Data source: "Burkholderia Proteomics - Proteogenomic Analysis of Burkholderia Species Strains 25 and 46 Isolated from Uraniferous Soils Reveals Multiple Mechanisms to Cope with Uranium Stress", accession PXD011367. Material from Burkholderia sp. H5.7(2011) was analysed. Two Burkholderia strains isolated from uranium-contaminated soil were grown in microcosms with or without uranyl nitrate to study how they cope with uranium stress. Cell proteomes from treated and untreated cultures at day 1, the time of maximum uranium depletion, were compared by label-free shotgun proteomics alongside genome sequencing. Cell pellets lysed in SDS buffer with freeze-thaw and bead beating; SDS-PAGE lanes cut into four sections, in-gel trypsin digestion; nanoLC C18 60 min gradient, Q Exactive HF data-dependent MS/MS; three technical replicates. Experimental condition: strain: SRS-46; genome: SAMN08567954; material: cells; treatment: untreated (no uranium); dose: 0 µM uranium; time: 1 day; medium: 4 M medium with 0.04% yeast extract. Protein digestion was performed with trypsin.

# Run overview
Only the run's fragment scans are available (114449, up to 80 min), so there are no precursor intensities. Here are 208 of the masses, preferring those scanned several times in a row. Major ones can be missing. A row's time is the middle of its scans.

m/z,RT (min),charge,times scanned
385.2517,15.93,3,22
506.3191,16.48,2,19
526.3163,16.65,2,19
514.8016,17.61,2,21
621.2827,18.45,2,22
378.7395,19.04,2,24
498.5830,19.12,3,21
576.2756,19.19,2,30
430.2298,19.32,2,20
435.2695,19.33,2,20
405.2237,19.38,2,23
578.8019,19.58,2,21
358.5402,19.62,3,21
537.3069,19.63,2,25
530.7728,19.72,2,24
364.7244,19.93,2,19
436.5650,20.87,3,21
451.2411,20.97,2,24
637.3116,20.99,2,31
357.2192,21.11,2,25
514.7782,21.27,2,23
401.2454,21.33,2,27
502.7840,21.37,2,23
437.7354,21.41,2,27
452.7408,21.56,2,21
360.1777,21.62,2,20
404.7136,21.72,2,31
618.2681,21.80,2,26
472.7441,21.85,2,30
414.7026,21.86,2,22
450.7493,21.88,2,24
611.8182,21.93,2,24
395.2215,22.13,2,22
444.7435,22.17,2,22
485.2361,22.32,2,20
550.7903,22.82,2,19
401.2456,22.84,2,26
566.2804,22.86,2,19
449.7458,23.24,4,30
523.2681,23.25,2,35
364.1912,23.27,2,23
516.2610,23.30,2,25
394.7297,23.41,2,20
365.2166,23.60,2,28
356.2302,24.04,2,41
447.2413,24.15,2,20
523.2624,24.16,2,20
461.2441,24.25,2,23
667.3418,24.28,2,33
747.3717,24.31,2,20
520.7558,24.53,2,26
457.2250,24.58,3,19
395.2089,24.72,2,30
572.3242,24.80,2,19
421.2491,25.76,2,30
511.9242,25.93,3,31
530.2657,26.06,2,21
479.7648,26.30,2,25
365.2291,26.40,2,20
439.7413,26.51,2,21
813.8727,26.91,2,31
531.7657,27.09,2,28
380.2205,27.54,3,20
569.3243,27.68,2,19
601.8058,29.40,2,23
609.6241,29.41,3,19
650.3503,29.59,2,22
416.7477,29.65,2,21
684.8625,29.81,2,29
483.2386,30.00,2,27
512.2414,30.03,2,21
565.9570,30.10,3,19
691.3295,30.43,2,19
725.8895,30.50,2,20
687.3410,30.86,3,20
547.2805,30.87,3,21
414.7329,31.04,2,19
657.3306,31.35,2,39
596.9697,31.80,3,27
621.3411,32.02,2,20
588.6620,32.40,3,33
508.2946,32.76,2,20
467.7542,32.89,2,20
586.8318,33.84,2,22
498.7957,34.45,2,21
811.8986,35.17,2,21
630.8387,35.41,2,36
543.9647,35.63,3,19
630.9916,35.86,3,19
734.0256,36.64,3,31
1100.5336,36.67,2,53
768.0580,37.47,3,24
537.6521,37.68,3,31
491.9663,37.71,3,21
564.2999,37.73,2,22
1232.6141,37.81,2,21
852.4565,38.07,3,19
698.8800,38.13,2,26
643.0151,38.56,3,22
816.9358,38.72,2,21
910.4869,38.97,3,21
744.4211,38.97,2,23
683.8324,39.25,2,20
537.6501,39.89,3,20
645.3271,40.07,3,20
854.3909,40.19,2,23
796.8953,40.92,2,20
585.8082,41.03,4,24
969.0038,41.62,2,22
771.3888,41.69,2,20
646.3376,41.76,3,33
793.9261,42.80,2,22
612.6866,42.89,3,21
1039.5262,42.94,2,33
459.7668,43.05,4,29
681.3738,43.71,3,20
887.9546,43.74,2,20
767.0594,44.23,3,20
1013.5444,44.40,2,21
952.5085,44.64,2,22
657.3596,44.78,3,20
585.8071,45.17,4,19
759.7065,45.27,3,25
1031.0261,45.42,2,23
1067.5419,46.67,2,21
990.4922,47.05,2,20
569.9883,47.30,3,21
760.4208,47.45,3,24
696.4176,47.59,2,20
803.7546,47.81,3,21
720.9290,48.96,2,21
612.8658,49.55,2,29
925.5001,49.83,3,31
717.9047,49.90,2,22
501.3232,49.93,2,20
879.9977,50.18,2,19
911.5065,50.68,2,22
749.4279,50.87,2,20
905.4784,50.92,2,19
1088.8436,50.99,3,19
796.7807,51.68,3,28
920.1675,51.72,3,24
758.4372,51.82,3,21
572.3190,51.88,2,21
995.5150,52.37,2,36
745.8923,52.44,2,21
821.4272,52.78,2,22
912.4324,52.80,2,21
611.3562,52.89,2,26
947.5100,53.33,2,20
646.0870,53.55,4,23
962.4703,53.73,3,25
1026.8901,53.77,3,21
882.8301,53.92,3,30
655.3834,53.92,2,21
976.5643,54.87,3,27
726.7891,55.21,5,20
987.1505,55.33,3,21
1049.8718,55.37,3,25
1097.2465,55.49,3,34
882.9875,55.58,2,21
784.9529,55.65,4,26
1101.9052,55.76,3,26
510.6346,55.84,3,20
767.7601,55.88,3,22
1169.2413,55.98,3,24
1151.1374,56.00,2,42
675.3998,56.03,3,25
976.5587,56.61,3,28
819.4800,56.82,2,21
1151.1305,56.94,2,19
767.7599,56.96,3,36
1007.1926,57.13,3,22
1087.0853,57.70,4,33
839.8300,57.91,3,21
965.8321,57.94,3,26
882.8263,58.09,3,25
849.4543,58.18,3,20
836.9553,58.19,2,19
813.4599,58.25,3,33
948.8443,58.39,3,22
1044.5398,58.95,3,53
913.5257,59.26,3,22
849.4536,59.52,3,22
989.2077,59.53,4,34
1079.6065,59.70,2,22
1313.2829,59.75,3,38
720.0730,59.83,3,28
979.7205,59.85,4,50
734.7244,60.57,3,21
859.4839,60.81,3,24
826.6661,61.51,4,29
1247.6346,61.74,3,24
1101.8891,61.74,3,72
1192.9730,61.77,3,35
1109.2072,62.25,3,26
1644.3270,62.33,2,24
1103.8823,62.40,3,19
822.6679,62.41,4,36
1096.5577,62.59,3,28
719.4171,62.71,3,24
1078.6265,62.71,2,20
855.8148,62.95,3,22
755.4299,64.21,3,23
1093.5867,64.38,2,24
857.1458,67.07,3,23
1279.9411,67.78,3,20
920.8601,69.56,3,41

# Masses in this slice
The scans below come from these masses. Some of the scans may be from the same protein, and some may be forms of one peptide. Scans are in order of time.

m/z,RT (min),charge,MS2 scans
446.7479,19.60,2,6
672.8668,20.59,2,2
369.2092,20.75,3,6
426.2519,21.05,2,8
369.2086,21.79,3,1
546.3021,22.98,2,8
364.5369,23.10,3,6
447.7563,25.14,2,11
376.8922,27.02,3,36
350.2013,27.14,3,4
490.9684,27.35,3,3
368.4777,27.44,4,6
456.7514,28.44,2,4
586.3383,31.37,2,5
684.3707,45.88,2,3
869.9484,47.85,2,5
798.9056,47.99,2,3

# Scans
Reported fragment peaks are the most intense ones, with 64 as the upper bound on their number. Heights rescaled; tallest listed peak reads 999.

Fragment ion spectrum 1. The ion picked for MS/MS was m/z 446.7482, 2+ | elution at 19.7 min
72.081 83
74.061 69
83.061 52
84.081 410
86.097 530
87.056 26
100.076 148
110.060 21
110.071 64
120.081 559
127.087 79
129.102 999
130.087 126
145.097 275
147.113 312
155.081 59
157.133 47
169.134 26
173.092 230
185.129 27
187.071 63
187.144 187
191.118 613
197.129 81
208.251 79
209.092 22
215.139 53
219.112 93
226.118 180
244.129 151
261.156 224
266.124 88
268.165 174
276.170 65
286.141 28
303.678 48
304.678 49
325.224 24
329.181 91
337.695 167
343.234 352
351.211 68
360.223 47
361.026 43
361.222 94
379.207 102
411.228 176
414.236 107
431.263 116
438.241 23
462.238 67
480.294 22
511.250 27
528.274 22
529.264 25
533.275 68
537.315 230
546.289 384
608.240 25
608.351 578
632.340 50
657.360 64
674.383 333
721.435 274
Annotation:
y1 +K 147.113
y2 +N 261.156
y3 +V 360.223
y4 +A 431.263
y5 +D 546.289
y6 +K 674.383
y6 2+ 337.695
y7 2+ +F 411.228
b2 +AF 219.112
b4 +KD 462.238
b5 +A 533.275
b6 +V 632.340
y1-H2O 129.102
y1-NH3 130.087
y2-NH3 244.129
y4-NH3 414.236
y5-H2O 528.274
y5-NH3 529.264
y6-NH3 657.360
y6-NH3 2+ 329.181
a2 191.118
precursor-NH3 2+ 438.241
int(DAV) 286.141
imm. V 72.081
imm. K-NH3 84.081
imm. N 87.056
imm. F 120.081
Best candidate: AFKDAVNK (99%)
Source protein: Bacterial DNA-binding family protein (hupB, A0A081V8L5, Burkholderia cepacia)

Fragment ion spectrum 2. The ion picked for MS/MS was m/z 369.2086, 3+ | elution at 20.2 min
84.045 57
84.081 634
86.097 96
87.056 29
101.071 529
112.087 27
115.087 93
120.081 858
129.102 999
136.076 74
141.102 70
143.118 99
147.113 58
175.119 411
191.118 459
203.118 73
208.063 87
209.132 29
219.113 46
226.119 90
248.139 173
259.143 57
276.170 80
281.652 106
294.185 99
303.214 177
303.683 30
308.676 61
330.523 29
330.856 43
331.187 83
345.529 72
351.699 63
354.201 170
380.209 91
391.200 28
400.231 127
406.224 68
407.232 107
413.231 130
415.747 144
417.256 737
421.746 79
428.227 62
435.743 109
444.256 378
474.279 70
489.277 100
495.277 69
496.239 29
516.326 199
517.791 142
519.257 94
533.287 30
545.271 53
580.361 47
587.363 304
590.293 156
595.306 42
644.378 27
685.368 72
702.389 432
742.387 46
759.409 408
Compared with scan 1, this peptide measures about 213.12 Da heavier. The peaks in common include that scan's b2. Moved by the same mass, divided by the ion's charge: that scan's y5 to 759.409 (y6 here), y6 2+ to 444.256 (y7 2+ here), y7 2+ to 517.791 (y8 2+ here).
Annotation:
y1 +R 175.119
y2 +K 303.214
y3 +N 417.256
y3 2+ 209.132
y4 +V 516.326
y5 +A 587.363
y5 2+ 294.185
y6 +D[Carbamidomethyl] 759.409
y6 2+ 380.209
y7 2+ +K 444.256
y8 2+ +F 517.791
y8 3+ 345.529
b2 +AF 219.113
b4 +KD[Carbamidomethyl] 519.257
b5 +A 590.293
y3-NH3 400.231
y6-NH3 742.387
y7-NH3 2+ 435.743
a2 191.118
int(FK) 276.170
imm. K-NH3 84.081
imm. N 87.056
imm. R-NH3 112.087
imm. F 120.081
Best candidate: AFKD[Carbamidomethyl]AVNKR (60%); alternatively AFK[Carbamidomethyl]DAVNKR (15%)
The peaks do not settle the modification site.
Source protein: Bacterial DNA-binding family protein (hupB, A0A081V8L5, Burkholderia cepacia), if the peptide is right

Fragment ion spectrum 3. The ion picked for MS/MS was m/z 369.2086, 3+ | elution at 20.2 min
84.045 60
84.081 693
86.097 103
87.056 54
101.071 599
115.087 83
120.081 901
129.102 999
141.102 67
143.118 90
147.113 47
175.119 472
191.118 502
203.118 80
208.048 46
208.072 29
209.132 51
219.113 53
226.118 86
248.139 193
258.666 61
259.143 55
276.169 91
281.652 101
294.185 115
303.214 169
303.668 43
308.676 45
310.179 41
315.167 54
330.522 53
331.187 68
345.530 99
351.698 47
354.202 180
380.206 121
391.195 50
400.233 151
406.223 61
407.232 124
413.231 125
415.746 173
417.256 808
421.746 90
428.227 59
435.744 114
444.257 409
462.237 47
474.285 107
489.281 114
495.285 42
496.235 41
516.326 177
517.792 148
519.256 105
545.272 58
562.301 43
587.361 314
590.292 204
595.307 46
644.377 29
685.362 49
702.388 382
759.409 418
Annotation:
y1 +R 175.119
y2 +K 303.214
y3 +N 417.256
y3 2+ 209.132
y4 +V 516.326
y4 2+ 258.666
y5 +A 587.361
y5 2+ 294.185
y6 +D[Carbamidomethyl] 759.409
y6 2+ 380.206
y7 2+ +K 444.257
y8 2+ +F 517.792
y8 3+ 345.530
b2 +AF 219.113
b4 +KD[Carbamidomethyl] 519.256
b5 +A 590.292
y3-NH3 400.233
y7-NH3 2+ 435.744
a2 191.118
a5 562.301
int(FK) 276.169
imm. K-NH3 84.081
imm. N 87.056
imm. F 120.081
Best candidate: AFKD[Carbamidomethyl]AVNKR (35%); alternatively AFK[Carbamidomethyl]DAVNKR (30%); alternatively [Carbamidomethyl]-AFKDAVNKR (10%)
The peaks do not settle the modification site.
Source protein: Bacterial DNA-binding family protein (hupB, A0A081V8L5, Burkholderia cepacia), if the peptide is right

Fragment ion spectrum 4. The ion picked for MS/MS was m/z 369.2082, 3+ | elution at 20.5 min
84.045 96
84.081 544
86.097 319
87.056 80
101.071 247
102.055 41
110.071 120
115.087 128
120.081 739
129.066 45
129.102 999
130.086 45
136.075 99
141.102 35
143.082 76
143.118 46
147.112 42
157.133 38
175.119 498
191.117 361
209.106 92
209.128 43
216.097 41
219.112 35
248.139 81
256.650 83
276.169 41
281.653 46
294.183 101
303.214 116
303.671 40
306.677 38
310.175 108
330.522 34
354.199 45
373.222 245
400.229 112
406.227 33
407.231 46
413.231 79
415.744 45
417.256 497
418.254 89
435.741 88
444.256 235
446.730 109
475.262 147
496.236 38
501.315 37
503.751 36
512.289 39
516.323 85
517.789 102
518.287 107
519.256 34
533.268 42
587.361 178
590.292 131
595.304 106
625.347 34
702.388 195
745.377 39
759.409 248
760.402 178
Against scan 1, this peptide measures about 213.12 Da heavier. The peaks in common include scan 1's b2. Shifted by that mass, divided by the ion's charge: scan 1's y5 to 759.409 (y6 here), y6 2+ to 444.256 (y7 2+ here), y7 2+ to 517.789 (y8 2+ here).
Annotation:
y1 +R 175.119
y2 +K 303.214
y3 +N 417.256
y3 2+ 209.128
y4 +V 516.323
y5 +A 587.361
y5 2+ 294.183
y6 +D[Carbamidomethyl] 759.409
y7 2+ +K 444.256
y8 2+ +F 517.789
b2 +AF 219.112
b4 +KD[Carbamidomethyl] 519.256
b5 +A 590.292
y3-NH3 400.229
y7-NH3 2+ 435.741
a2 191.117
int(FK) 276.169
imm. K-NH3 84.081
imm. N 87.056
imm. F 120.081
y8 2+ isotope 518.287
Best candidate: AFKD[Carbamidomethyl]AVNKR (55%); alternatively AFK[Carbamidomethyl]DAVNKR (15%)
The peaks do not settle the modification site.
Source protein: Bacterial DNA-binding family protein (hupB, A0A081V8L5, Burkholderia cepacia), if the peptide is right

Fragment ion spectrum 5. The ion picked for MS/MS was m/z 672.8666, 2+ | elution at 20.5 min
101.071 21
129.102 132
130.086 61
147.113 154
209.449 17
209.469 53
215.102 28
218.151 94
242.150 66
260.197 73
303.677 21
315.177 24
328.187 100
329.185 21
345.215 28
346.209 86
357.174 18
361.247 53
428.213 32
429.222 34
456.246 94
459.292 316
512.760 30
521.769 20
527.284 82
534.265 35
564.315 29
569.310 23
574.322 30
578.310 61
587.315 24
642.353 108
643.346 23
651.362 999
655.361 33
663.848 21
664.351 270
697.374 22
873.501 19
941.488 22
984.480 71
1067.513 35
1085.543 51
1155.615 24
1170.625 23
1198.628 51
Annotation:
y1 +K 147.113
y2 +I 260.197
y3 +T 361.247
b3 +TGR 315.177
b4 +N 429.222
b6 +PK[Carbamyl] 697.374
b9 +TGE 984.480
b10 +T 1085.543
b11 +I 1198.628
y1-H2O 129.102
y1-NH3 130.086
b10-H2O 1067.513
b10-H2O 2+ 534.265
a11 1170.625
precursor-H2O 2+ 663.848
precursor-NH3 2+ 664.351
Best candidate: TGRNPK[Carbamyl]TGETIK (90%)
Source protein: Bacterial DNA-binding family protein (hupB, A0A081V8L5, Burkholderia cepacia)

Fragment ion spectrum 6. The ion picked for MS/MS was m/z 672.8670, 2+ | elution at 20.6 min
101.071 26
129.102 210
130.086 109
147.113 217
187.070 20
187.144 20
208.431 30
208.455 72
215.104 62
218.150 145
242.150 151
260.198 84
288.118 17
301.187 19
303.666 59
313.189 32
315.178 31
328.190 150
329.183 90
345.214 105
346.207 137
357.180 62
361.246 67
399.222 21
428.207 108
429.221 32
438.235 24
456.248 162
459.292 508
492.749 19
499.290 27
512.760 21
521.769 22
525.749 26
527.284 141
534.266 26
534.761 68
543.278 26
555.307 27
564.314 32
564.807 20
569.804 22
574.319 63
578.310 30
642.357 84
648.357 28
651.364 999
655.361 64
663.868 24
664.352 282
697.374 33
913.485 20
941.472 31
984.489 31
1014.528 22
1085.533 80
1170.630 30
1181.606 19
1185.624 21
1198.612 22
The same precursor as scan 5 and at about the same time. Shared peaks include that scan's b4, b6, b9, b10, b11, y1, y2 and y3.
Annotation:
y1 +K 147.113
y2 +I 260.198
y3 +T 361.246
y6 +TGE 648.357
b3 +TGR 315.178
b4 +N 429.221
b6 +PK[Carbamyl] 697.374
b9 +TGE 984.489
b9 2+ 492.749
b10 +T 1085.533
b10 2+ 543.278
b11 +I 1198.612
y1-H2O 129.102
y1-NH3 130.086
b10-H2O 2+ 534.266
b10-NH3 2+ 534.761
b11-NH3 1181.606
a11 1170.630
precursor-H2O 2+ 663.868
precursor-NH3 2+ 664.352
int(TGE) 288.118
Best candidate: TGRNPK[Carbamyl]TGETIK (90%)
Source protein: Bacterial DNA-binding family protein (hupB, A0A081V8L5, Burkholderia cepacia)

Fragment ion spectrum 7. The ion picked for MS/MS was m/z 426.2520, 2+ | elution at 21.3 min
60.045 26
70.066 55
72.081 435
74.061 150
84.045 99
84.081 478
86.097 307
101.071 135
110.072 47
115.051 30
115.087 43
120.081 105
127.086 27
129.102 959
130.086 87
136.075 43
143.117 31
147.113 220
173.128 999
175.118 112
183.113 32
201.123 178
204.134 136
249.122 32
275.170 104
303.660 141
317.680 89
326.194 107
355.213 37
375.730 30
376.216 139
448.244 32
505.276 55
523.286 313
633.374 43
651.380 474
Annotation:
y1 +K 147.113
y2 +G 204.134
y3 +A 275.170
y4 +T 376.216
y5 +F 523.286
y6 +K 651.380
y6 2+ 326.194
y7 2+ +V 375.730
b2 +TV 201.123
y1-H2O 129.102
y1-NH3 130.086
y5-H2O 505.276
y6-H2O 633.374
y6-NH3 2+ 317.680
b2-H2O 183.113
a1 74.061
a2 173.128
int(FT) 249.122
imm. V 72.081
imm. K-NH3 84.081
imm. F 120.081
Best candidate: TVKFTAGK (99%)
Source protein: Bacterial DNA-binding family protein (hupB, A0A081V8L5, Burkholderia cepacia)

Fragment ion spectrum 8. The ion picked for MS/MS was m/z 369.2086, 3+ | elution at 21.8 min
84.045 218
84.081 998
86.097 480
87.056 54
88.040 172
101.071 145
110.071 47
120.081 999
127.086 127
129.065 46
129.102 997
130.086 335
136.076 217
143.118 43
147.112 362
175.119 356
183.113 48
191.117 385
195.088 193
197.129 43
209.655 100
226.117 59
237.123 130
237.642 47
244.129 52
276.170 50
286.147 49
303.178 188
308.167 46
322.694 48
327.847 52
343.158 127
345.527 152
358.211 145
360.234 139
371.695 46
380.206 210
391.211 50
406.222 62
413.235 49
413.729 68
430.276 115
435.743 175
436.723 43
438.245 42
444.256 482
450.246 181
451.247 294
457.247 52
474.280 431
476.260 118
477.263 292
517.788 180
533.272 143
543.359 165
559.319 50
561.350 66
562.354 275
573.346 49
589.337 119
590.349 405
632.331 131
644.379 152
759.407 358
Compared with scan 1, this peptide measures about 213.12 Da heavier. The peaks in common include that scan's b5 and b6. Shifted by that mass: scan 1's y1 to 360.234 (y2 here), y2 to 474.280 (y3 here), y3 to 573.346 (y4 here), y4 to 644.379 (y5 here), y5 to 759.407 (y6 here).
Annotation:
y1 +R 175.119
y2 +K[Carbamidomethyl] 360.234
y3 +N 474.280
y3 2+ 237.642
y4 +V 573.346
y5 +A 644.379
y5 2+ 322.694
y6 +D 759.407
y6 2+ 380.206
y7 2+ +K 444.256
y8 2+ +F 517.788
y8 3+ 345.527
b5 533.272
b6 +V 632.331
y3-NH3 457.247
y6-NH3 2+ 371.695
y7-NH3 2+ 435.743
a2 191.117
imm. K-NH3 84.081
imm. N 87.056
imm. D 88.040
imm. F 120.081
Best candidate: AFKDAVNK[Carbamidomethyl]R (90%)
Source protein: Bacterial DNA-binding family protein (hupB, A0A081V8L5, Burkholderia cepacia)

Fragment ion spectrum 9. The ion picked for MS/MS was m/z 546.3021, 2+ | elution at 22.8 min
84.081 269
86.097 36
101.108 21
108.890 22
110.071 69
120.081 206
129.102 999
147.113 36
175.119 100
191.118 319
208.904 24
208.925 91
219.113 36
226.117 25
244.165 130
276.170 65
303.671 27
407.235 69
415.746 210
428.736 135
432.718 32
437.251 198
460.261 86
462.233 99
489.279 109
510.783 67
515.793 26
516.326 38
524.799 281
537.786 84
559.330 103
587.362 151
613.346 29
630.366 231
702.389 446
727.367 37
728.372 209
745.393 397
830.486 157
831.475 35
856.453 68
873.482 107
Relative to scan 8, the neutral mass is about 14.01 Da lighter. The peaks in common include that scan's y1. Moved by the same mass, divided by the ion's charge: that scan's y3 to 460.261, y4 to 559.330, y5 to 630.366, y6 to 745.393, y7 2+ to 437.251.
Annotation:
y1 +R 175.119
y3 +NK[Carbamyl] 460.261
y4 +V 559.330
y5 +A 630.366
y6 +D 745.393
y7 +K 873.482
y7 2+ 437.251
y8 2+ +F 510.783
b2 +AF 219.113
b4 +KD 462.233
y5-NH3 613.346
y7-NH3 856.453
y7-NH3 2+ 428.736
b7-H2O 728.372
a2 191.118
precursor-NH3 2+ 537.786
int(FK) 276.170
imm. K-NH3 84.081
imm. K 101.108
imm. F 120.081
Best candidate: AFKDAVNK[Carbamyl]R (85%)
Source protein: Bacterial DNA-binding family protein (hupB, A0A081V8L5, Burkholderia cepacia)

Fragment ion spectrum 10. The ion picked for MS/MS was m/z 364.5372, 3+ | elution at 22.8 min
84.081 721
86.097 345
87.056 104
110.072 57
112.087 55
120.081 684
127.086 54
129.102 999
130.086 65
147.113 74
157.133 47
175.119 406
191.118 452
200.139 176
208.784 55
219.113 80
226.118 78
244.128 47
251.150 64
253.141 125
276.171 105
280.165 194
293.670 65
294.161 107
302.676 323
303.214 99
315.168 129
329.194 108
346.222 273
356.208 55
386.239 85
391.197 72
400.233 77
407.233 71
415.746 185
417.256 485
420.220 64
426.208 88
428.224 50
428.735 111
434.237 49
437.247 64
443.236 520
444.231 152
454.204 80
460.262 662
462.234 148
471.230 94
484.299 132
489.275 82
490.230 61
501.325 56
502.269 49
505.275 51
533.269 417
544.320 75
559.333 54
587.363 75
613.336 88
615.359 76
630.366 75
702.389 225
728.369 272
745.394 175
The same neutral mass as scan 9, at another charge and at about the same time. Recurring here: scan 9's b2, b4, y1, y3, y4, y5, y6 and y7 2+.
Annotation:
y1 +R 175.119
y2 +K[Carbamyl] 346.222
y3 +N 460.262
y4 +V 559.333
y4 2+ 280.165
y5 +A 630.366
y6 +D 745.394
y7 2+ +K 437.247
b2 +AF 219.113
b4 +KD 462.234
b5 +A 533.269
y3-NH3 443.236
y5-NH3 613.336
y7-NH3 2+ 428.735
y8-NH3 2+ 502.269
b3-H2O 329.194
b7-H2O 728.369
a2 191.118
a4 434.237
a5 505.275
int(KD) 244.128
int(FK) 276.171
int(KDA) 315.168
int(FKD) 391.197
imm. K-NH3 84.081
imm. N 87.056
imm. R-NH3 112.087
imm. F 120.081
Best candidate: AFKDAVNK[Carbamyl]R (90%)
Source protein: Bacterial DNA-binding family protein (hupB, A0A081V8L5, Burkholderia cepacia)

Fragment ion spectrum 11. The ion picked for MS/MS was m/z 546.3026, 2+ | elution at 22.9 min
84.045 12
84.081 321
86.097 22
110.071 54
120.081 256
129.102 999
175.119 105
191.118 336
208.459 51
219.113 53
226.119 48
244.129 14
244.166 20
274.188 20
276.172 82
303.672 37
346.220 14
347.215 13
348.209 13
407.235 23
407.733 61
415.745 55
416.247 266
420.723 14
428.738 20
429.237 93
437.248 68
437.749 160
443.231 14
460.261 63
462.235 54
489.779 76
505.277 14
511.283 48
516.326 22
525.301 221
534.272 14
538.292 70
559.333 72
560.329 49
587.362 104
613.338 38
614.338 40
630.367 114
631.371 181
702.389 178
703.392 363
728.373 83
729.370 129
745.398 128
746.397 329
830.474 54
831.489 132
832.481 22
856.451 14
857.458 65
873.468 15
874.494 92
Same neutral mass as scan 10, at another charge and at about the same time. The peaks in common include that scan's b4, y1, y2, y3, y4, y5, y6 and y7 2+.
Annotation:
y1 +R 175.119
y2 +K[Carbamyl] 346.220
y3 +N 460.261
y4 +V 559.333
y5 +A 630.367
y6 +D 745.398
y7 2+ +K 437.248
b2 +AF 219.113
b4 +KD 462.235
y3-NH3 443.231
y5-NH3 613.338
y7-NH3 2+ 428.738
b6-H2O 614.338
b7-H2O 728.373
a2 191.118
imm. K-NH3 84.081
imm. F 120.081
Best candidate: AFKDAVNK[Carbamyl]R (90%)
Source protein: Bacterial DNA-binding family protein (hupB, A0A081V8L5, Burkholderia cepacia)

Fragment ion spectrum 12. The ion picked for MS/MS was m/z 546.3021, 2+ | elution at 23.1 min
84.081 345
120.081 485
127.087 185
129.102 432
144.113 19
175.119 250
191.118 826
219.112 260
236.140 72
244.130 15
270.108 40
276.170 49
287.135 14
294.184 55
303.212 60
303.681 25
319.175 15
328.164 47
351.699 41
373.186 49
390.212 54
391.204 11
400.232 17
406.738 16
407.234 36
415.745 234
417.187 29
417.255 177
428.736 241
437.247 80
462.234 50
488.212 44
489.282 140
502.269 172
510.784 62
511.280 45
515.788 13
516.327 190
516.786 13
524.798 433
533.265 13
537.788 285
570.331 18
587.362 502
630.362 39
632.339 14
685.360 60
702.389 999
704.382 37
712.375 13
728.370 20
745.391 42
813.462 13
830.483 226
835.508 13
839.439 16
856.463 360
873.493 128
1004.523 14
Same precursor as scan 9 and at about the same time. A modification may sit on another residue here, which would move the fragments between the two sites. Recurring here: scan 9's b2, y1, y7, y7 2+ and y8 2+.
Annotation:
y1 +R 175.119
y2 +K 303.212
y3 +N 417.255
y4 +V 516.327
y5 +A 587.362
y5 2+ 294.184
y6 +D 702.389
y6 2+ 351.699
y7 +K[Carbamyl] 873.493
y7 2+ 437.247
y8 2+ +F 510.784
b2 +AF 219.112
b3 +K[Carbamyl] 390.212
y3-NH3 400.232
y5-NH3 570.331
y6-NH3 685.360
y7-NH3 856.463
y7-NH3 2+ 428.736
y8-NH3 2+ 502.269
b3-NH3 373.186
b4-NH3 488.212
a2 191.118
precursor-NH3 2+ 537.788
int(K[Carbamyl]D) 287.135
int(FK[Carbamyl]) 319.175
imm. K-NH3 84.081
imm. F 120.081
Best candidate: AFK[Carbamyl]DAVNKR (90%)
Source protein: Bacterial DNA-binding family protein (hupB, A0A081V8L5, Burkholderia cepacia)

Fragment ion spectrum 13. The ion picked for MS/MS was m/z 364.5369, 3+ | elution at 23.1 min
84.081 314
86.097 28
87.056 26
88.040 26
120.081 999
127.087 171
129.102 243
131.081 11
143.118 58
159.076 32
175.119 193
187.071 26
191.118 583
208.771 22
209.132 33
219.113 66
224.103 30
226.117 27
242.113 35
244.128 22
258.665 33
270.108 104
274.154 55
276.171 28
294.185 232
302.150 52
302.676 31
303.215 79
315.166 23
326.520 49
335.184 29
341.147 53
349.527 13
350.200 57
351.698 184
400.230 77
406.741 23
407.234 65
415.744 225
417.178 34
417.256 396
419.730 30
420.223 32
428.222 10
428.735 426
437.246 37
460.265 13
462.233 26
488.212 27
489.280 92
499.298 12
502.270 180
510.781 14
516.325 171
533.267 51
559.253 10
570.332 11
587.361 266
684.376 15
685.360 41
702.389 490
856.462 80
Same neutral mass as scan 9, in a different charge state and at about the same time. A modification may sit on another residue here, which would move the fragments between the two sites. Shared peaks include scan 9's b2, y1, y7 2+ and y8 2+.
Annotation:
y1 +R 175.119
y2 +K 303.215
y3 +N 417.256
y3 2+ 209.132
y4 +V 516.325
y4 2+ 258.665
y5 +A 587.361
y5 2+ 294.185
y6 +D 702.389
y6 2+ 351.698
y7 2+ +K[Carbamyl] 437.246
y8 2+ +F 510.781
b2 +AF 219.113
y3-NH3 400.230
y4-NH3 499.298
y5-NH3 570.332
y6-H2O 684.376
y6-NH3 685.360
y7-NH3 856.462
y7-NH3 2+ 428.735
y8-NH3 2+ 502.270
b4-NH3 488.212
b5-NH3 559.253
a2 191.118
int(DA-CO) 159.076
int(DA) 187.071
imm. K-NH3 84.081
imm. N 87.056
imm. D 88.040
imm. F 120.081
Best candidate: AFK[Carbamyl]DAVNKR (60%); alternatively [Carbamyl]-AFKDAVNKR (30%)
The peaks do not settle the modification site.
Source protein: Bacterial DNA-binding family protein (hupB, A0A081V8L5, Burkholderia cepacia)

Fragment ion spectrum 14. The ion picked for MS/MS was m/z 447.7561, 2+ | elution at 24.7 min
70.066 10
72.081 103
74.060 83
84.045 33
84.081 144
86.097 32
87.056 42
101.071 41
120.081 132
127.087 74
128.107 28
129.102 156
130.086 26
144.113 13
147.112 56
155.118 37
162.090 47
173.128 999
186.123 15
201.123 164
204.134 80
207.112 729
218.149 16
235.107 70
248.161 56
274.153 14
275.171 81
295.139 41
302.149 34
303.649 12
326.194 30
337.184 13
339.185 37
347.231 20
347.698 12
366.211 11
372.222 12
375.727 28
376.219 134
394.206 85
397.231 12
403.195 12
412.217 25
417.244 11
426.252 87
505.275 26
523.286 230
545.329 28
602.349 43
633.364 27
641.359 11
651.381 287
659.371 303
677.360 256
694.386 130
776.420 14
Relative to scan 7, the neutral mass is about 43.01 Da heavier. Shared peaks include scan 7's b2, y1, y2, y3, y4 and y5. Shifted by that mass, divided by the ion's charge: that scan's y6 to 694.386, y6 2+ to 347.698, y7 2+ to 397.231.
Annotation:
y1 +K 147.112
y2 +G 204.134
y3 +A 275.171
y4 +T 376.219
y5 +F 523.286
y6 +K[Carbamyl] 694.386
y6 2+ 347.698
y7 2+ +V 397.231
b2 +TV 201.123
b3 +K[Carbamyl] 372.222
y1-H2O 129.102
y1-NH3 130.086
y2-H2O 186.123
y5-H2O 505.275
y6-NH3 677.360
y6-NH3 2+ 339.185
b6-H2O 2+ 337.184
a1 74.060
a2 173.128
imm. V 72.081
imm. K-NH3 84.081
imm. F 120.081
Best candidate: TVK[Carbamyl]FTAGK (90%)
Source protein: Bacterial DNA-binding family protein (hupB, A0A081V8L5, Burkholderia cepacia)

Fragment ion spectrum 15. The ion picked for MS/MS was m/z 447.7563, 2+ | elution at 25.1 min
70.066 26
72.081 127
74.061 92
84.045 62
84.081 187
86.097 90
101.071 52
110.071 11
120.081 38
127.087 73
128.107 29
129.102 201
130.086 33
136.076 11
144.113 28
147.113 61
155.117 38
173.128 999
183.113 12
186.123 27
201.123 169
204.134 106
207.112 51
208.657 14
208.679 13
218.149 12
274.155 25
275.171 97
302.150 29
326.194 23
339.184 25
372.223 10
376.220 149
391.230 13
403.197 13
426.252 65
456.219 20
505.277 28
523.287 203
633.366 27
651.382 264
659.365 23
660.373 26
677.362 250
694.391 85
The same precursor as scan 14 and at about the same time. The peaks in common include scan 14's b2, b3, y1, y2, y3, y4, y5 and y6.
Annotation:
y1 +K 147.113
y2 +G 204.134
y3 +A 275.171
y4 +T 376.220
y5 +F 523.287
y6 +K[Carbamyl] 694.391
b2 +TV 201.123
b3 +K[Carbamyl] 372.223
y1-H2O 129.102
y1-NH3 130.086
y2-H2O 186.123
y5-H2O 505.277
y6-NH3 677.362
y6-NH3 2+ 339.184
b2-H2O 183.113
a1 74.061
a2 173.128
imm. V 72.081
imm. K-NH3 84.081
imm. F 120.081
Best candidate: TVK[Carbamyl]FTAGK (85%)
Source protein: Bacterial DNA-binding family protein (hupB, A0A081V8L5, Burkholderia cepacia)

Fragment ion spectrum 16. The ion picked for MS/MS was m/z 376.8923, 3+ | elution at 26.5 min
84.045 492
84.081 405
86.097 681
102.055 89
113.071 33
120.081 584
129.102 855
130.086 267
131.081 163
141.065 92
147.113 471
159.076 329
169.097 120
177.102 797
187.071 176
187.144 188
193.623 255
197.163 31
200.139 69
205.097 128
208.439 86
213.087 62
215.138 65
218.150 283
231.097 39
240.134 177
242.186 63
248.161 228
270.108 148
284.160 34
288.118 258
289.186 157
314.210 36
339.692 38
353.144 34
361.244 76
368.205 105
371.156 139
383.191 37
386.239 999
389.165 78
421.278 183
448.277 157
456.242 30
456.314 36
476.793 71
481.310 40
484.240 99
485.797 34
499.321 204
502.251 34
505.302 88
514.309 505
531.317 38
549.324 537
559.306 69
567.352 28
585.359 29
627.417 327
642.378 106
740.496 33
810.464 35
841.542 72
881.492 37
Annotation:
y1 +K 147.113
y2 +A 218.150
y3 +A 289.186
y4 +P 386.239
y4 2+ 193.623
y5 +I 499.321
y6 +K 627.417
y6 2+ 314.210
y7 +I 740.496
y8 +T 841.542
y8 2+ 421.278
y9 2+ +E 485.797
y10 2+ +G 514.309
b2 +TG 159.076
b3 +E 288.118
b4 +T 389.165
b5 +I 502.251
y1-H2O 129.102
y1-NH3 130.086
y2-H2O 200.139
y9-H2O 2+ 476.793
y10-H2O 2+ 505.302
b2-H2O 141.065
b3-H2O 270.108
b4-H2O 371.156
b5-H2O 484.240
a2 131.081
int(PA) 169.097
int(GE) 187.071
int(TI-CO) 187.144
int(ET-H2O) 213.087
int(TI) 215.138
int(ET) 231.097
int(PAA) 240.134
int(IK) 242.186
int(TIKI) 456.314
imm. E-H2O 84.045
imm. K-NH3 84.081
imm. L/I 86.097
imm. E 102.055
Best candidate: TGETIKIPAAK (99%)
Source protein: Bacterial DNA-binding family protein (hupB, A0A081V8L5, Burkholderia cepacia)

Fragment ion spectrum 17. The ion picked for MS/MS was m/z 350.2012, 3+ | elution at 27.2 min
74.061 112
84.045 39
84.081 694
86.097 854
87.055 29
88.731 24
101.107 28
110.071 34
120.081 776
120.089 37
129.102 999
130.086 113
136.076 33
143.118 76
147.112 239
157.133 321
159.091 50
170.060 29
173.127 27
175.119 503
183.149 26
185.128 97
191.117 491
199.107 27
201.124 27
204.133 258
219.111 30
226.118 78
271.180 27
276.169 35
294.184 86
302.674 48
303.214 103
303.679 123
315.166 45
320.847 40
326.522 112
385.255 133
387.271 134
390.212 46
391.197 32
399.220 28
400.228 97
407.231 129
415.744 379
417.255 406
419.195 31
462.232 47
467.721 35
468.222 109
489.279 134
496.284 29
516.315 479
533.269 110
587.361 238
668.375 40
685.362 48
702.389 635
Compared with scan 8, the neutral mass is about 57.02 Da lighter. Recurring here: that scan's b5 and y1. Moved by the same mass, divided by the ion's charge: that scan's y2 to 303.214, y3 to 417.255, y5 to 587.361, y5 2+ to 294.184, y6 to 702.389.
Annotation:
y1 +R 175.119
y2 +K 303.214
y3 +N 417.255
y5 +AV 587.361
y5 2+ 294.184
y6 +D 702.389
y7 2+ +K 415.744
y8 2+ +F 489.279
y8 3+ 326.522
b2 +AF 219.111
b4 +KD 462.232
b5 +A 533.269
y3-NH3 400.228
y6-NH3 685.362
y7-NH3 2+ 407.231
a2 191.117
int(FK) 276.169
int(KDA) 315.166
int(FKD) 391.197
imm. K-NH3 84.081
imm. N 87.055
imm. K 101.107
imm. F 120.081
Best candidate: AFKDAVNKR (99%)
Source protein: Bacterial DNA-binding family protein (hupB, A0A081V8L5, Burkholderia cepacia)

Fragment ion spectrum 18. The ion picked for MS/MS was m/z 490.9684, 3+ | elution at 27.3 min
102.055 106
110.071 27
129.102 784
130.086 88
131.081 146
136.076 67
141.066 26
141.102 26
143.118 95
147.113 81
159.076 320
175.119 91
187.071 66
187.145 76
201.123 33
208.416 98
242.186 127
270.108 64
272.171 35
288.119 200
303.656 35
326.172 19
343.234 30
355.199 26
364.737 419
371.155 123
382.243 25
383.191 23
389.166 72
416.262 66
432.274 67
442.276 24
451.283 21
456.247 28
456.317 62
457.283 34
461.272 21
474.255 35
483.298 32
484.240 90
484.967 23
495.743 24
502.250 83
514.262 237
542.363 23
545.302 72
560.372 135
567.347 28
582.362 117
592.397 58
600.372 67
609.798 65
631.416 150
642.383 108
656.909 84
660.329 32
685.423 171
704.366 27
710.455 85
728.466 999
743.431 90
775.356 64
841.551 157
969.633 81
Relative to scan 16, the neutral mass is about 342.23 Da heavier. Shared peaks include scan 16's b2, b3, b4, b5 and y1. Shifted by that mass, divided by the ion's charge: that scan's y2 to 560.372 (y5 here), y3 to 631.416 (y6 here), y4 to 728.466 (y7 here), y4 2+ to 364.737 (y7 2+ here), y5 to 841.551 (y8 here).
Annotation:
y1 +K 147.113
y5 560.372
y6 +A 631.416
y7 +P 728.466
y7 2+ 364.737
y8 +I 841.551
y9 +K 969.633
y11 2+ +TI 592.397
y12 2+ +E 656.909
y13 2+ +G 685.423
y13 3+ 457.283
b2 +TG 159.076
b3 +E 288.119
b4 +T 389.166
b5 +I 502.250
b7 +KI 743.431
y1-H2O 129.102
y1-NH3 130.086
y5-H2O 542.363
y7-H2O 710.455
b2-H2O 141.066
b3-H2O 270.108
b4-H2O 371.155
b5-H2O 484.240
a2 131.081
a5 474.255
precursor-H2O 3+ 484.967
int(GE) 187.071
int(TV) 201.123
int(IK) 242.186
int(TIK) 343.234
int(PAAK[Methyl]) 382.243
int(TIKI) 456.317
int(PAAK[Methyl]TV) 582.362
imm. E 102.055
Best candidate: TGETIKIPAAK[Methyl]TVK (75%)
Source protein: Bacterial DNA-binding family protein (hupB, A0A081V8L5, Burkholderia cepacia), if the peptide is right

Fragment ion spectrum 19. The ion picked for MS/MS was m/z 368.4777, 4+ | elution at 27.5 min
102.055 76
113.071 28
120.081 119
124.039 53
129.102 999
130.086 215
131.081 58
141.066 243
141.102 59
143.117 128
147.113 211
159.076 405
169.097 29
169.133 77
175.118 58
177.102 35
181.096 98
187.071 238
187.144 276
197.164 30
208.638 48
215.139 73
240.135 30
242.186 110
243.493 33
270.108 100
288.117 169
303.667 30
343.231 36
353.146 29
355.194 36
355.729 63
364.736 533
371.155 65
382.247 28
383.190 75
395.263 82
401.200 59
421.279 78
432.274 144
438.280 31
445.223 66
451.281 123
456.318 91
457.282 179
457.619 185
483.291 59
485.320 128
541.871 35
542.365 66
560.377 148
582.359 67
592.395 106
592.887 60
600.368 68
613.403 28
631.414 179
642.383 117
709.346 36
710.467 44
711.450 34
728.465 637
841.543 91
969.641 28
Compared with scan 16, this peptide measures about 342.23 Da heavier. Shared peaks include that scan's b2, b3 and y1. Moved by the same mass, divided by the ion's charge: that scan's y2 to 560.377 (y5 here), y3 to 631.414 (y6 here), y4 to 728.465 (y7 here), y4 2+ to 364.736 (y7 2+ here), y5 to 841.543 (y8 here).
Annotation:
y1 +K 147.113
y5 560.377
y6 +A 631.414
y7 +P 728.465
y7 2+ 364.736
y7 3+ 243.493
y8 +I 841.543
y8 2+ 421.279
y9 +K 969.641
y9 2+ 485.320
y10 2+ +I 541.871
y11 2+ +T 592.395
y11 3+ 395.263
y12 3+ +E 438.280
y13 3+ +G 457.282
b2 +TG 159.076
b3 +E 288.117
y1-H2O 129.102
y1-NH3 130.086
y5-H2O 542.365
y6-H2O 613.403
y7-H2O 710.467
y7-NH3 711.450
y7-H2O 2+ 355.729
b2-H2O 141.066
b3-H2O 270.108
b4-H2O 371.155
a2 131.081
int(PA-CO) 141.102
int(PA) 169.097
int(GE) 187.071
int(TI-CO) 187.144
int(TI) 215.139
int(PAA) 240.135
int(IK) 242.186
int(TIK) 343.231
int(PAAK[Methyl]) 382.247
int(GETI) 401.200
int(TIKI) 456.318
int(PAAK[Methyl]T) 483.291
int(PAAK[Methyl]TV) 582.359
imm. E 102.055
y13 3+ isotope 457.619
Best candidate: TGETIKIPAAK[Methyl]TVK (70%)
Source protein: Bacterial DNA-binding family protein (hupB, A0A081V8L5, Burkholderia cepacia), if the peptide is right

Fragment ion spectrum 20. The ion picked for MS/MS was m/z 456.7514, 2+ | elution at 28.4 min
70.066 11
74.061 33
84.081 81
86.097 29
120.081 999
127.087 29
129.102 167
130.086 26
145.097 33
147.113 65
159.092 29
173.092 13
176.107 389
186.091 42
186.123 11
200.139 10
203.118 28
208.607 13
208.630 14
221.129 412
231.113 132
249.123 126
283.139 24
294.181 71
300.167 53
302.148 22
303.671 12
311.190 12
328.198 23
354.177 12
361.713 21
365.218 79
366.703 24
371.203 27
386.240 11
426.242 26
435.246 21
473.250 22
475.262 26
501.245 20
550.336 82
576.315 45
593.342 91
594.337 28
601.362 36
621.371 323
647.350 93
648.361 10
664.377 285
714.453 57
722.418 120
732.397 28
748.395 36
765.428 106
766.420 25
Annotation:
y1 +K 147.113
y2 +F 294.181
y3 +A 365.218
y5 +GK[Carbamyl] 593.342
y6 +A 664.377
y7 +T 765.428
b2 +FT 249.123
y1-H2O 129.102
y1-NH3 130.086
y5-NH3 576.315
y6-NH3 647.350
y7-NH3 748.395
b2-H2O 231.113
b3-H2O 302.148
a2 221.129
int(TA-CO) 145.097
int(TA) 173.092
int(AGK[Carbamyl]) 300.167
int(AGK[Carbamyl]A) 371.203
imm. T 74.061
imm. K-NH3 84.081
imm. F 120.081
Best candidate: FTAGK[Carbamyl]AFK (90%)
Source protein: Bacterial DNA-binding family protein (hupB, A0A081V8L5, Burkholderia cepacia)

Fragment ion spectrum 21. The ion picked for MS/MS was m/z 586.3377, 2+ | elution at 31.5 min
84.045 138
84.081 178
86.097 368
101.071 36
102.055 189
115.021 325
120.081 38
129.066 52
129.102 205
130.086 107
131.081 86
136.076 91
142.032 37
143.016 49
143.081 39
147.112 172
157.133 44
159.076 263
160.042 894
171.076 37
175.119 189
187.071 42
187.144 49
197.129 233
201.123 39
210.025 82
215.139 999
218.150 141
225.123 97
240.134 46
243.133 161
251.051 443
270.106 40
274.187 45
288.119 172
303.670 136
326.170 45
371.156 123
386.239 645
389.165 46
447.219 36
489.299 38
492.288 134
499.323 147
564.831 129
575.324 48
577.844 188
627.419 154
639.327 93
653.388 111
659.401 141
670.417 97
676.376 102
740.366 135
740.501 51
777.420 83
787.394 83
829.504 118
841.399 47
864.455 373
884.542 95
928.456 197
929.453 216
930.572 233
Relative to scan 16, the neutral mass is about 43.01 Da heavier. Recurring here: scan 16's b2, b3, b4, y1, y2, y4 and y5. Shifted by that mass: that scan's y6 to 670.417, y8 to 884.542.
Annotation:
y1 +K 147.112
y2 +A 218.150
y4 +PA 386.239
y5 +I 499.323
y6 +K[Carbamyl] 670.417
y8 +TI 884.542
b2 +TG 159.076
b3 +E 288.119
b4 +T 389.165
y1-H2O 129.102
y1-NH3 130.086
y2-NH3 201.123
y6-NH3 653.388
b3-H2O 270.106
b4-H2O 371.156
a2 131.081
int(PAA) 240.134
imm. E-H2O 84.045
imm. K-NH3 84.081
imm. L/I 86.097
imm. E 102.055
Best candidate: TGETIK[Carbamyl]IPAAK (90%)
Source protein: Bacterial DNA-binding family protein (hupB, A0A081V8L5, Burkholderia cepacia)

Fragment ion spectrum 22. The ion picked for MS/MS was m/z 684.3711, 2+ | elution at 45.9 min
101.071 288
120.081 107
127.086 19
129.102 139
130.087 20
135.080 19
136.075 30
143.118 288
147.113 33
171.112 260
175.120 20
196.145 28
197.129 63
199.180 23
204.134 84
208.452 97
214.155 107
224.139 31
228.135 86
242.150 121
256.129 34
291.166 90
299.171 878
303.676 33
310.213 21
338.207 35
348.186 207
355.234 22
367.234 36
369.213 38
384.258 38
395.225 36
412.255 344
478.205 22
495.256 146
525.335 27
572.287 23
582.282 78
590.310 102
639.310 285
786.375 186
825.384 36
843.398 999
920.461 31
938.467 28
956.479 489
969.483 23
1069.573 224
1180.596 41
Annotation:
y1 +K 147.113
y2 +G 204.134
y3 +S 291.166
y4 +G 348.186
y5 +F 495.256
y6 +S 582.282
y7 +G 639.310
y8 +F 786.375
y9 +G 843.398
y10 +I 956.479
y11 +L 1069.573
b2 +AV 171.112
b3 +Q 299.171
b4 +L 412.255
b5 +I 525.335
y1-H2O 129.102
y1-NH3 130.087
y9-H2O 825.384
y10-H2O 938.467
y12-NH3 1180.596
y12-H2O 2+ 590.310
b4-NH3 395.225
a2 143.118
a4 384.258
int(QL-CO) 214.155
int(VQ) 228.135
int(QL) 242.150
int(QLI) 355.234
imm. Q 101.071
imm. F 120.081
Best candidate: AVQLIGFGSFGSGK (99%)
Source protein: Bacterial DNA-binding family protein (hupB, A0A081V8L5, Burkholderia cepacia)

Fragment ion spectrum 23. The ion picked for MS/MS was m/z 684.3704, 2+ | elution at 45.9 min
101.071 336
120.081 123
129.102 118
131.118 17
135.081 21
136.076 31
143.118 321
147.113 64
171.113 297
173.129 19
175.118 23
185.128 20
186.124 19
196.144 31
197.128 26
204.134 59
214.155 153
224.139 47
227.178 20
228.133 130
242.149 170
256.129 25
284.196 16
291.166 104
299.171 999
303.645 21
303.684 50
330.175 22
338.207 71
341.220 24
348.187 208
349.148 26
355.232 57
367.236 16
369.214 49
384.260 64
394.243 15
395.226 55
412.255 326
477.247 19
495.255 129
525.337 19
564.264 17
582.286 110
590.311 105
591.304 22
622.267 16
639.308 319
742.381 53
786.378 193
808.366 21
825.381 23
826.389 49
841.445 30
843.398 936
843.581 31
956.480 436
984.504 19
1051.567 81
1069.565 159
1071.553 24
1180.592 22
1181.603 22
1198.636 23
Same precursor as scan 22 and at about the same time. The peaks in common include that scan's y4, y5, y6, y7, y8, y9, y10 and y11.
Annotation:
y1 +K 147.113
y2 +G 204.134
y3 +S 291.166
y4 +G 348.187
y5 +F 495.255
y6 +S 582.286
y7 +G 639.308
y8 +F 786.378
y9 +G 843.398
y10 +I 956.480
y11 +L 1069.565
b2 +AV 171.113
b3 +Q 299.171
b4 +L 412.255
b5 +I 525.337
y1-H2O 129.102
y2-H2O 186.124
y4-H2O 330.175
y5-H2O 477.247
y9-H2O 825.381
y12-NH3 1180.592
y12-H2O 2+ 590.311
b4-H2O 394.243
b4-NH3 395.226
a2 143.118
a4 384.260
int(QL-CO) 214.155
int(VQ) 228.133
int(QL) 242.149
int(LIG) 284.196
int(VQL) 341.220
int(GFGS) 349.148
int(QLI) 355.232
imm. Q 101.071
imm. F 120.081
y12-NH3 isotope 1181.603
Best candidate: AVQLIGFGSFGSGK (99%)
Source protein: Bacterial DNA-binding family protein (hupB, A0A081V8L5, Burkholderia cepacia)

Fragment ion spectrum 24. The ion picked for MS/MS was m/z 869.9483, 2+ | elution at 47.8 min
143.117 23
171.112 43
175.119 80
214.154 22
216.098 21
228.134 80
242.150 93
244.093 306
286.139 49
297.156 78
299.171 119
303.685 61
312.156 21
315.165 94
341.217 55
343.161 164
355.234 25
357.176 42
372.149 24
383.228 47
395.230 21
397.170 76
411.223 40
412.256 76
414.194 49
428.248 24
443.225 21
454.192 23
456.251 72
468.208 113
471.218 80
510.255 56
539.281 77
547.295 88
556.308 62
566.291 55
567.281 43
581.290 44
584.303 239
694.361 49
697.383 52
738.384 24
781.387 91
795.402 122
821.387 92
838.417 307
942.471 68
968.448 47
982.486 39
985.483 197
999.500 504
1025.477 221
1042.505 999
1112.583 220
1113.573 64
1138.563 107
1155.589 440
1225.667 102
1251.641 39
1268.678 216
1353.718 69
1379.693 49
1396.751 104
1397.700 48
Annotation:
y1 +R 175.119
y5 547.295
y6 +F 694.361
y7 +S 781.387
y8 +G 838.417
y9 +F 985.483
y10 +G 1042.505
y11 +I 1155.589
y12 +L 1268.678
b3 +GDA 244.093
b4 +V 343.161
b5 +Q 471.218
b6 +L 584.303
b7 +I 697.383
y8-NH3 821.387
y9-NH3 968.448
y10-NH3 1025.477
y11-NH3 1138.563
y12-NH3 1251.641
y13-NH3 1379.693
b5-NH3 454.192
b6-H2O 566.291
b6-NH3 567.281
a3 216.098
a4 315.165
a5 443.225
a6 556.308
int(AV-CO) 143.117
int(AV) 171.112
int(QL-CO) 214.154
int(VQ) 228.134
int(QL) 242.150
int(DAV) 286.139
int(AVQ) 299.171
int(VQL) 341.217
int(QLI) 355.234
int(AVQL) 412.256
Best candidate: GDAVQLIGFGSFGSGK[Carbamyl]R (85%)
Source protein: Bacterial DNA-binding family protein (hupB, A0A081V8L5, Burkholderia cepacia)

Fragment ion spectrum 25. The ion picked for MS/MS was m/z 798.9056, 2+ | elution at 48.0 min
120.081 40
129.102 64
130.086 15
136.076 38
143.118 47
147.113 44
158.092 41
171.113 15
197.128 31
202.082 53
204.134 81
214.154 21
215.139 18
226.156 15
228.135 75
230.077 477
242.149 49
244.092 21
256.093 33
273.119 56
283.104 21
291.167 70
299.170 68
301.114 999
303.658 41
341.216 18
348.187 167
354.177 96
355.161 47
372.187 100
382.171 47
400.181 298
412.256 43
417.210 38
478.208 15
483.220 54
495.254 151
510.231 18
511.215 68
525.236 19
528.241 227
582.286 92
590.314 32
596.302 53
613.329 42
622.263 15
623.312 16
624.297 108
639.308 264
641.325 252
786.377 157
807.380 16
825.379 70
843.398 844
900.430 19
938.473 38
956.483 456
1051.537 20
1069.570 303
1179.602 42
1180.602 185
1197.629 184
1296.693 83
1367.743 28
Compared with scan 22, the neutral mass is about 229.07 Da heavier. The peaks in common include that scan's y4, y5, y6, y7, y8, y9, y10 and y11. Shifted by that mass: scan 22's b2 to 400.181 (b4 here), b3 to 528.241 (b5 here), b4 to 641.325 (b6 here).
Annotation:
y1 +K 147.113
y2 +G 204.134
y3 +S 291.167
y4 +G 348.187
y5 +F 495.254
y6 +S 582.286
y7 +G 639.308
y8 +F 786.377
y9 +G 843.398
y10 +I 956.483
y11 +L 1069.570
y12 +Q 1197.629
y13 +V 1296.693
b2 +GD[Carbamidomethyl] 230.077
b3 +A 301.114
b4 +V 400.181
b5 +Q 528.241
b6 +L 641.325
y1-H2O 129.102
y1-NH3 130.086
y10-H2O 938.473
y12-NH3 1180.602
y12-H2O 2+ 590.314
b3-H2O 283.104
b4-H2O 382.171
b5-H2O 510.231
b5-NH3 511.215
b6-H2O 623.312
b6-NH3 624.297
a2 202.082
a3 273.119
a4 372.187
a6 613.329
int(AV-CO) 143.118
int(AV) 171.113
int(QL-CO) 214.154
int(VQ) 228.135
int(QL) 242.149
int(D[Carbamidomethyl]A) 244.092
int(AVQ) 299.170
int(VQL) 341.216
int(AVQL) 412.256
imm. F 120.081
Best candidate: GD[Carbamidomethyl]AVQLIGFGSFGSGK (65%); alternatively [Carbamidomethyl]-GDAVQLIGFGSFGSGK (10%)
The peaks do not settle the modification site.
Source protein: Bacterial DNA-binding family protein (hupB, A0A081V8L5, Burkholderia cepacia), if the peptide is right

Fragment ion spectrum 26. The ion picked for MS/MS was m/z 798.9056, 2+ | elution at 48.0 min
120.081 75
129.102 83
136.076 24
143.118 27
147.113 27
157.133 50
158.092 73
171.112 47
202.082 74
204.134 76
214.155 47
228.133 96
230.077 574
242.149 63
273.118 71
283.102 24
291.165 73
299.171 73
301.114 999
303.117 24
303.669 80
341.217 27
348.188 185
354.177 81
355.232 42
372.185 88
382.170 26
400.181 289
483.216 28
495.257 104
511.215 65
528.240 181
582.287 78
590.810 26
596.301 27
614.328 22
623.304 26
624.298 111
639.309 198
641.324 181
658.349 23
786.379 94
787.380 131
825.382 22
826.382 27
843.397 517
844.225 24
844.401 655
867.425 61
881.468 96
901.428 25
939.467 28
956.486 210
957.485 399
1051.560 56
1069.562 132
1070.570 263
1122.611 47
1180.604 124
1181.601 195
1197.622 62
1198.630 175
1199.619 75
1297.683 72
Annotation:
y1 +K 147.113
y2 +G 204.134
y3 +S 291.165
y4 +G 348.188
y5 +F 495.257
y6 +S 582.287
y7 +G 639.309
y8 +F 786.379
y9 +G 843.397
y10 +I 956.486
y11 +L 1069.562
y12 +Q 1197.622
b2 +GD[Carbamidomethyl] 230.077
b3 +A 301.114
b4 +V 400.181
b5 +Q 528.240
b6 +L 641.324
y1-H2O 129.102
y9-H2O 825.382
y11-H2O 1051.560
y12-NH3 1180.604
b3-H2O 283.102
b4-H2O 382.170
b5-NH3 511.215
b6-NH3 624.298
a2 202.082
a3 273.118
a4 372.185
int(AV-CO) 143.118
int(AV) 171.112
int(QL-CO) 214.155
int(VQ) 228.133
int(QL) 242.149
int(AVQ) 299.171
int(VQL) 341.217
int(QLI) 355.232
imm. F 120.081
Best candidate: GD[Carbamidomethyl]AVQLIGFGSFGSGK (40%); alternatively [Carbamidomethyl]-GDAVQLIGFGSFGSGK (30%)
The peaks do not settle the modification site.
Source protein: Bacterial DNA-binding family protein (hupB, A0A081V8L5, Burkholderia cepacia), if the peptide is right

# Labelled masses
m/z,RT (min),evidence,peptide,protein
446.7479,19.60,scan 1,AFKDAVNK,hupB
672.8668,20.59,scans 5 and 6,TGRNPK[Carbamyl]TGETIK,hupB
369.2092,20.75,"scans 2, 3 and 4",AFKD[Carbamidomethyl]AVNKR (uncertain),"hupB, if the peptide is right"
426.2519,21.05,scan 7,TVKFTAGK,hupB
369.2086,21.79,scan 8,AFKDAVNK[Carbamidomethyl]R,hupB
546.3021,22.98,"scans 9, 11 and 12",AFKDAVNK[Carbamyl]R,hupB
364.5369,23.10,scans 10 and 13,AFKDAVNK[Carbamyl]R,hupB
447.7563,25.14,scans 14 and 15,TVK[Carbamyl]FTAGK,hupB
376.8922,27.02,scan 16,TGETIKIPAAK,hupB
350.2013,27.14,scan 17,AFKDAVNKR,hupB
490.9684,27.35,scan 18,TGETIKIPAAK[Methyl]TVK (uncertain),"hupB, if the peptide is right"
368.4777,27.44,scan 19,TGETIKIPAAK[Methyl]TVK (uncertain),"hupB, if the peptide is right"
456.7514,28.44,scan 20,FTAGK[Carbamyl]AFK,hupB
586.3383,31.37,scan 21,TGETIK[Carbamyl]IPAAK,hupB
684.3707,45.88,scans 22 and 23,AVQLIGFGSFGSGK,hupB
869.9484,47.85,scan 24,GDAVQLIGFGSFGSGK[Carbamyl]R,hupB
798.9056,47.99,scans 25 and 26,GD[Carbamidomethyl]AVQLIGFGSFGSGK (uncertain),"hupB, if the peptide is right"

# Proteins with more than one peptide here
- Scans 1, 5, 6, 7, 8, 9, 10, 11, 12, 13, 14, 15, 16, 17, 20, 21, 22, 23 and 24: 8 peptides of Bacterial DNA-binding family protein (hupB, A0A081V8L5, Burkholderia cepacia). These scans cover residues 39-55 and 59-92 of its 92 residues. Scans 2, 3, 4, 18, 19, 25 and 26 may belong here too.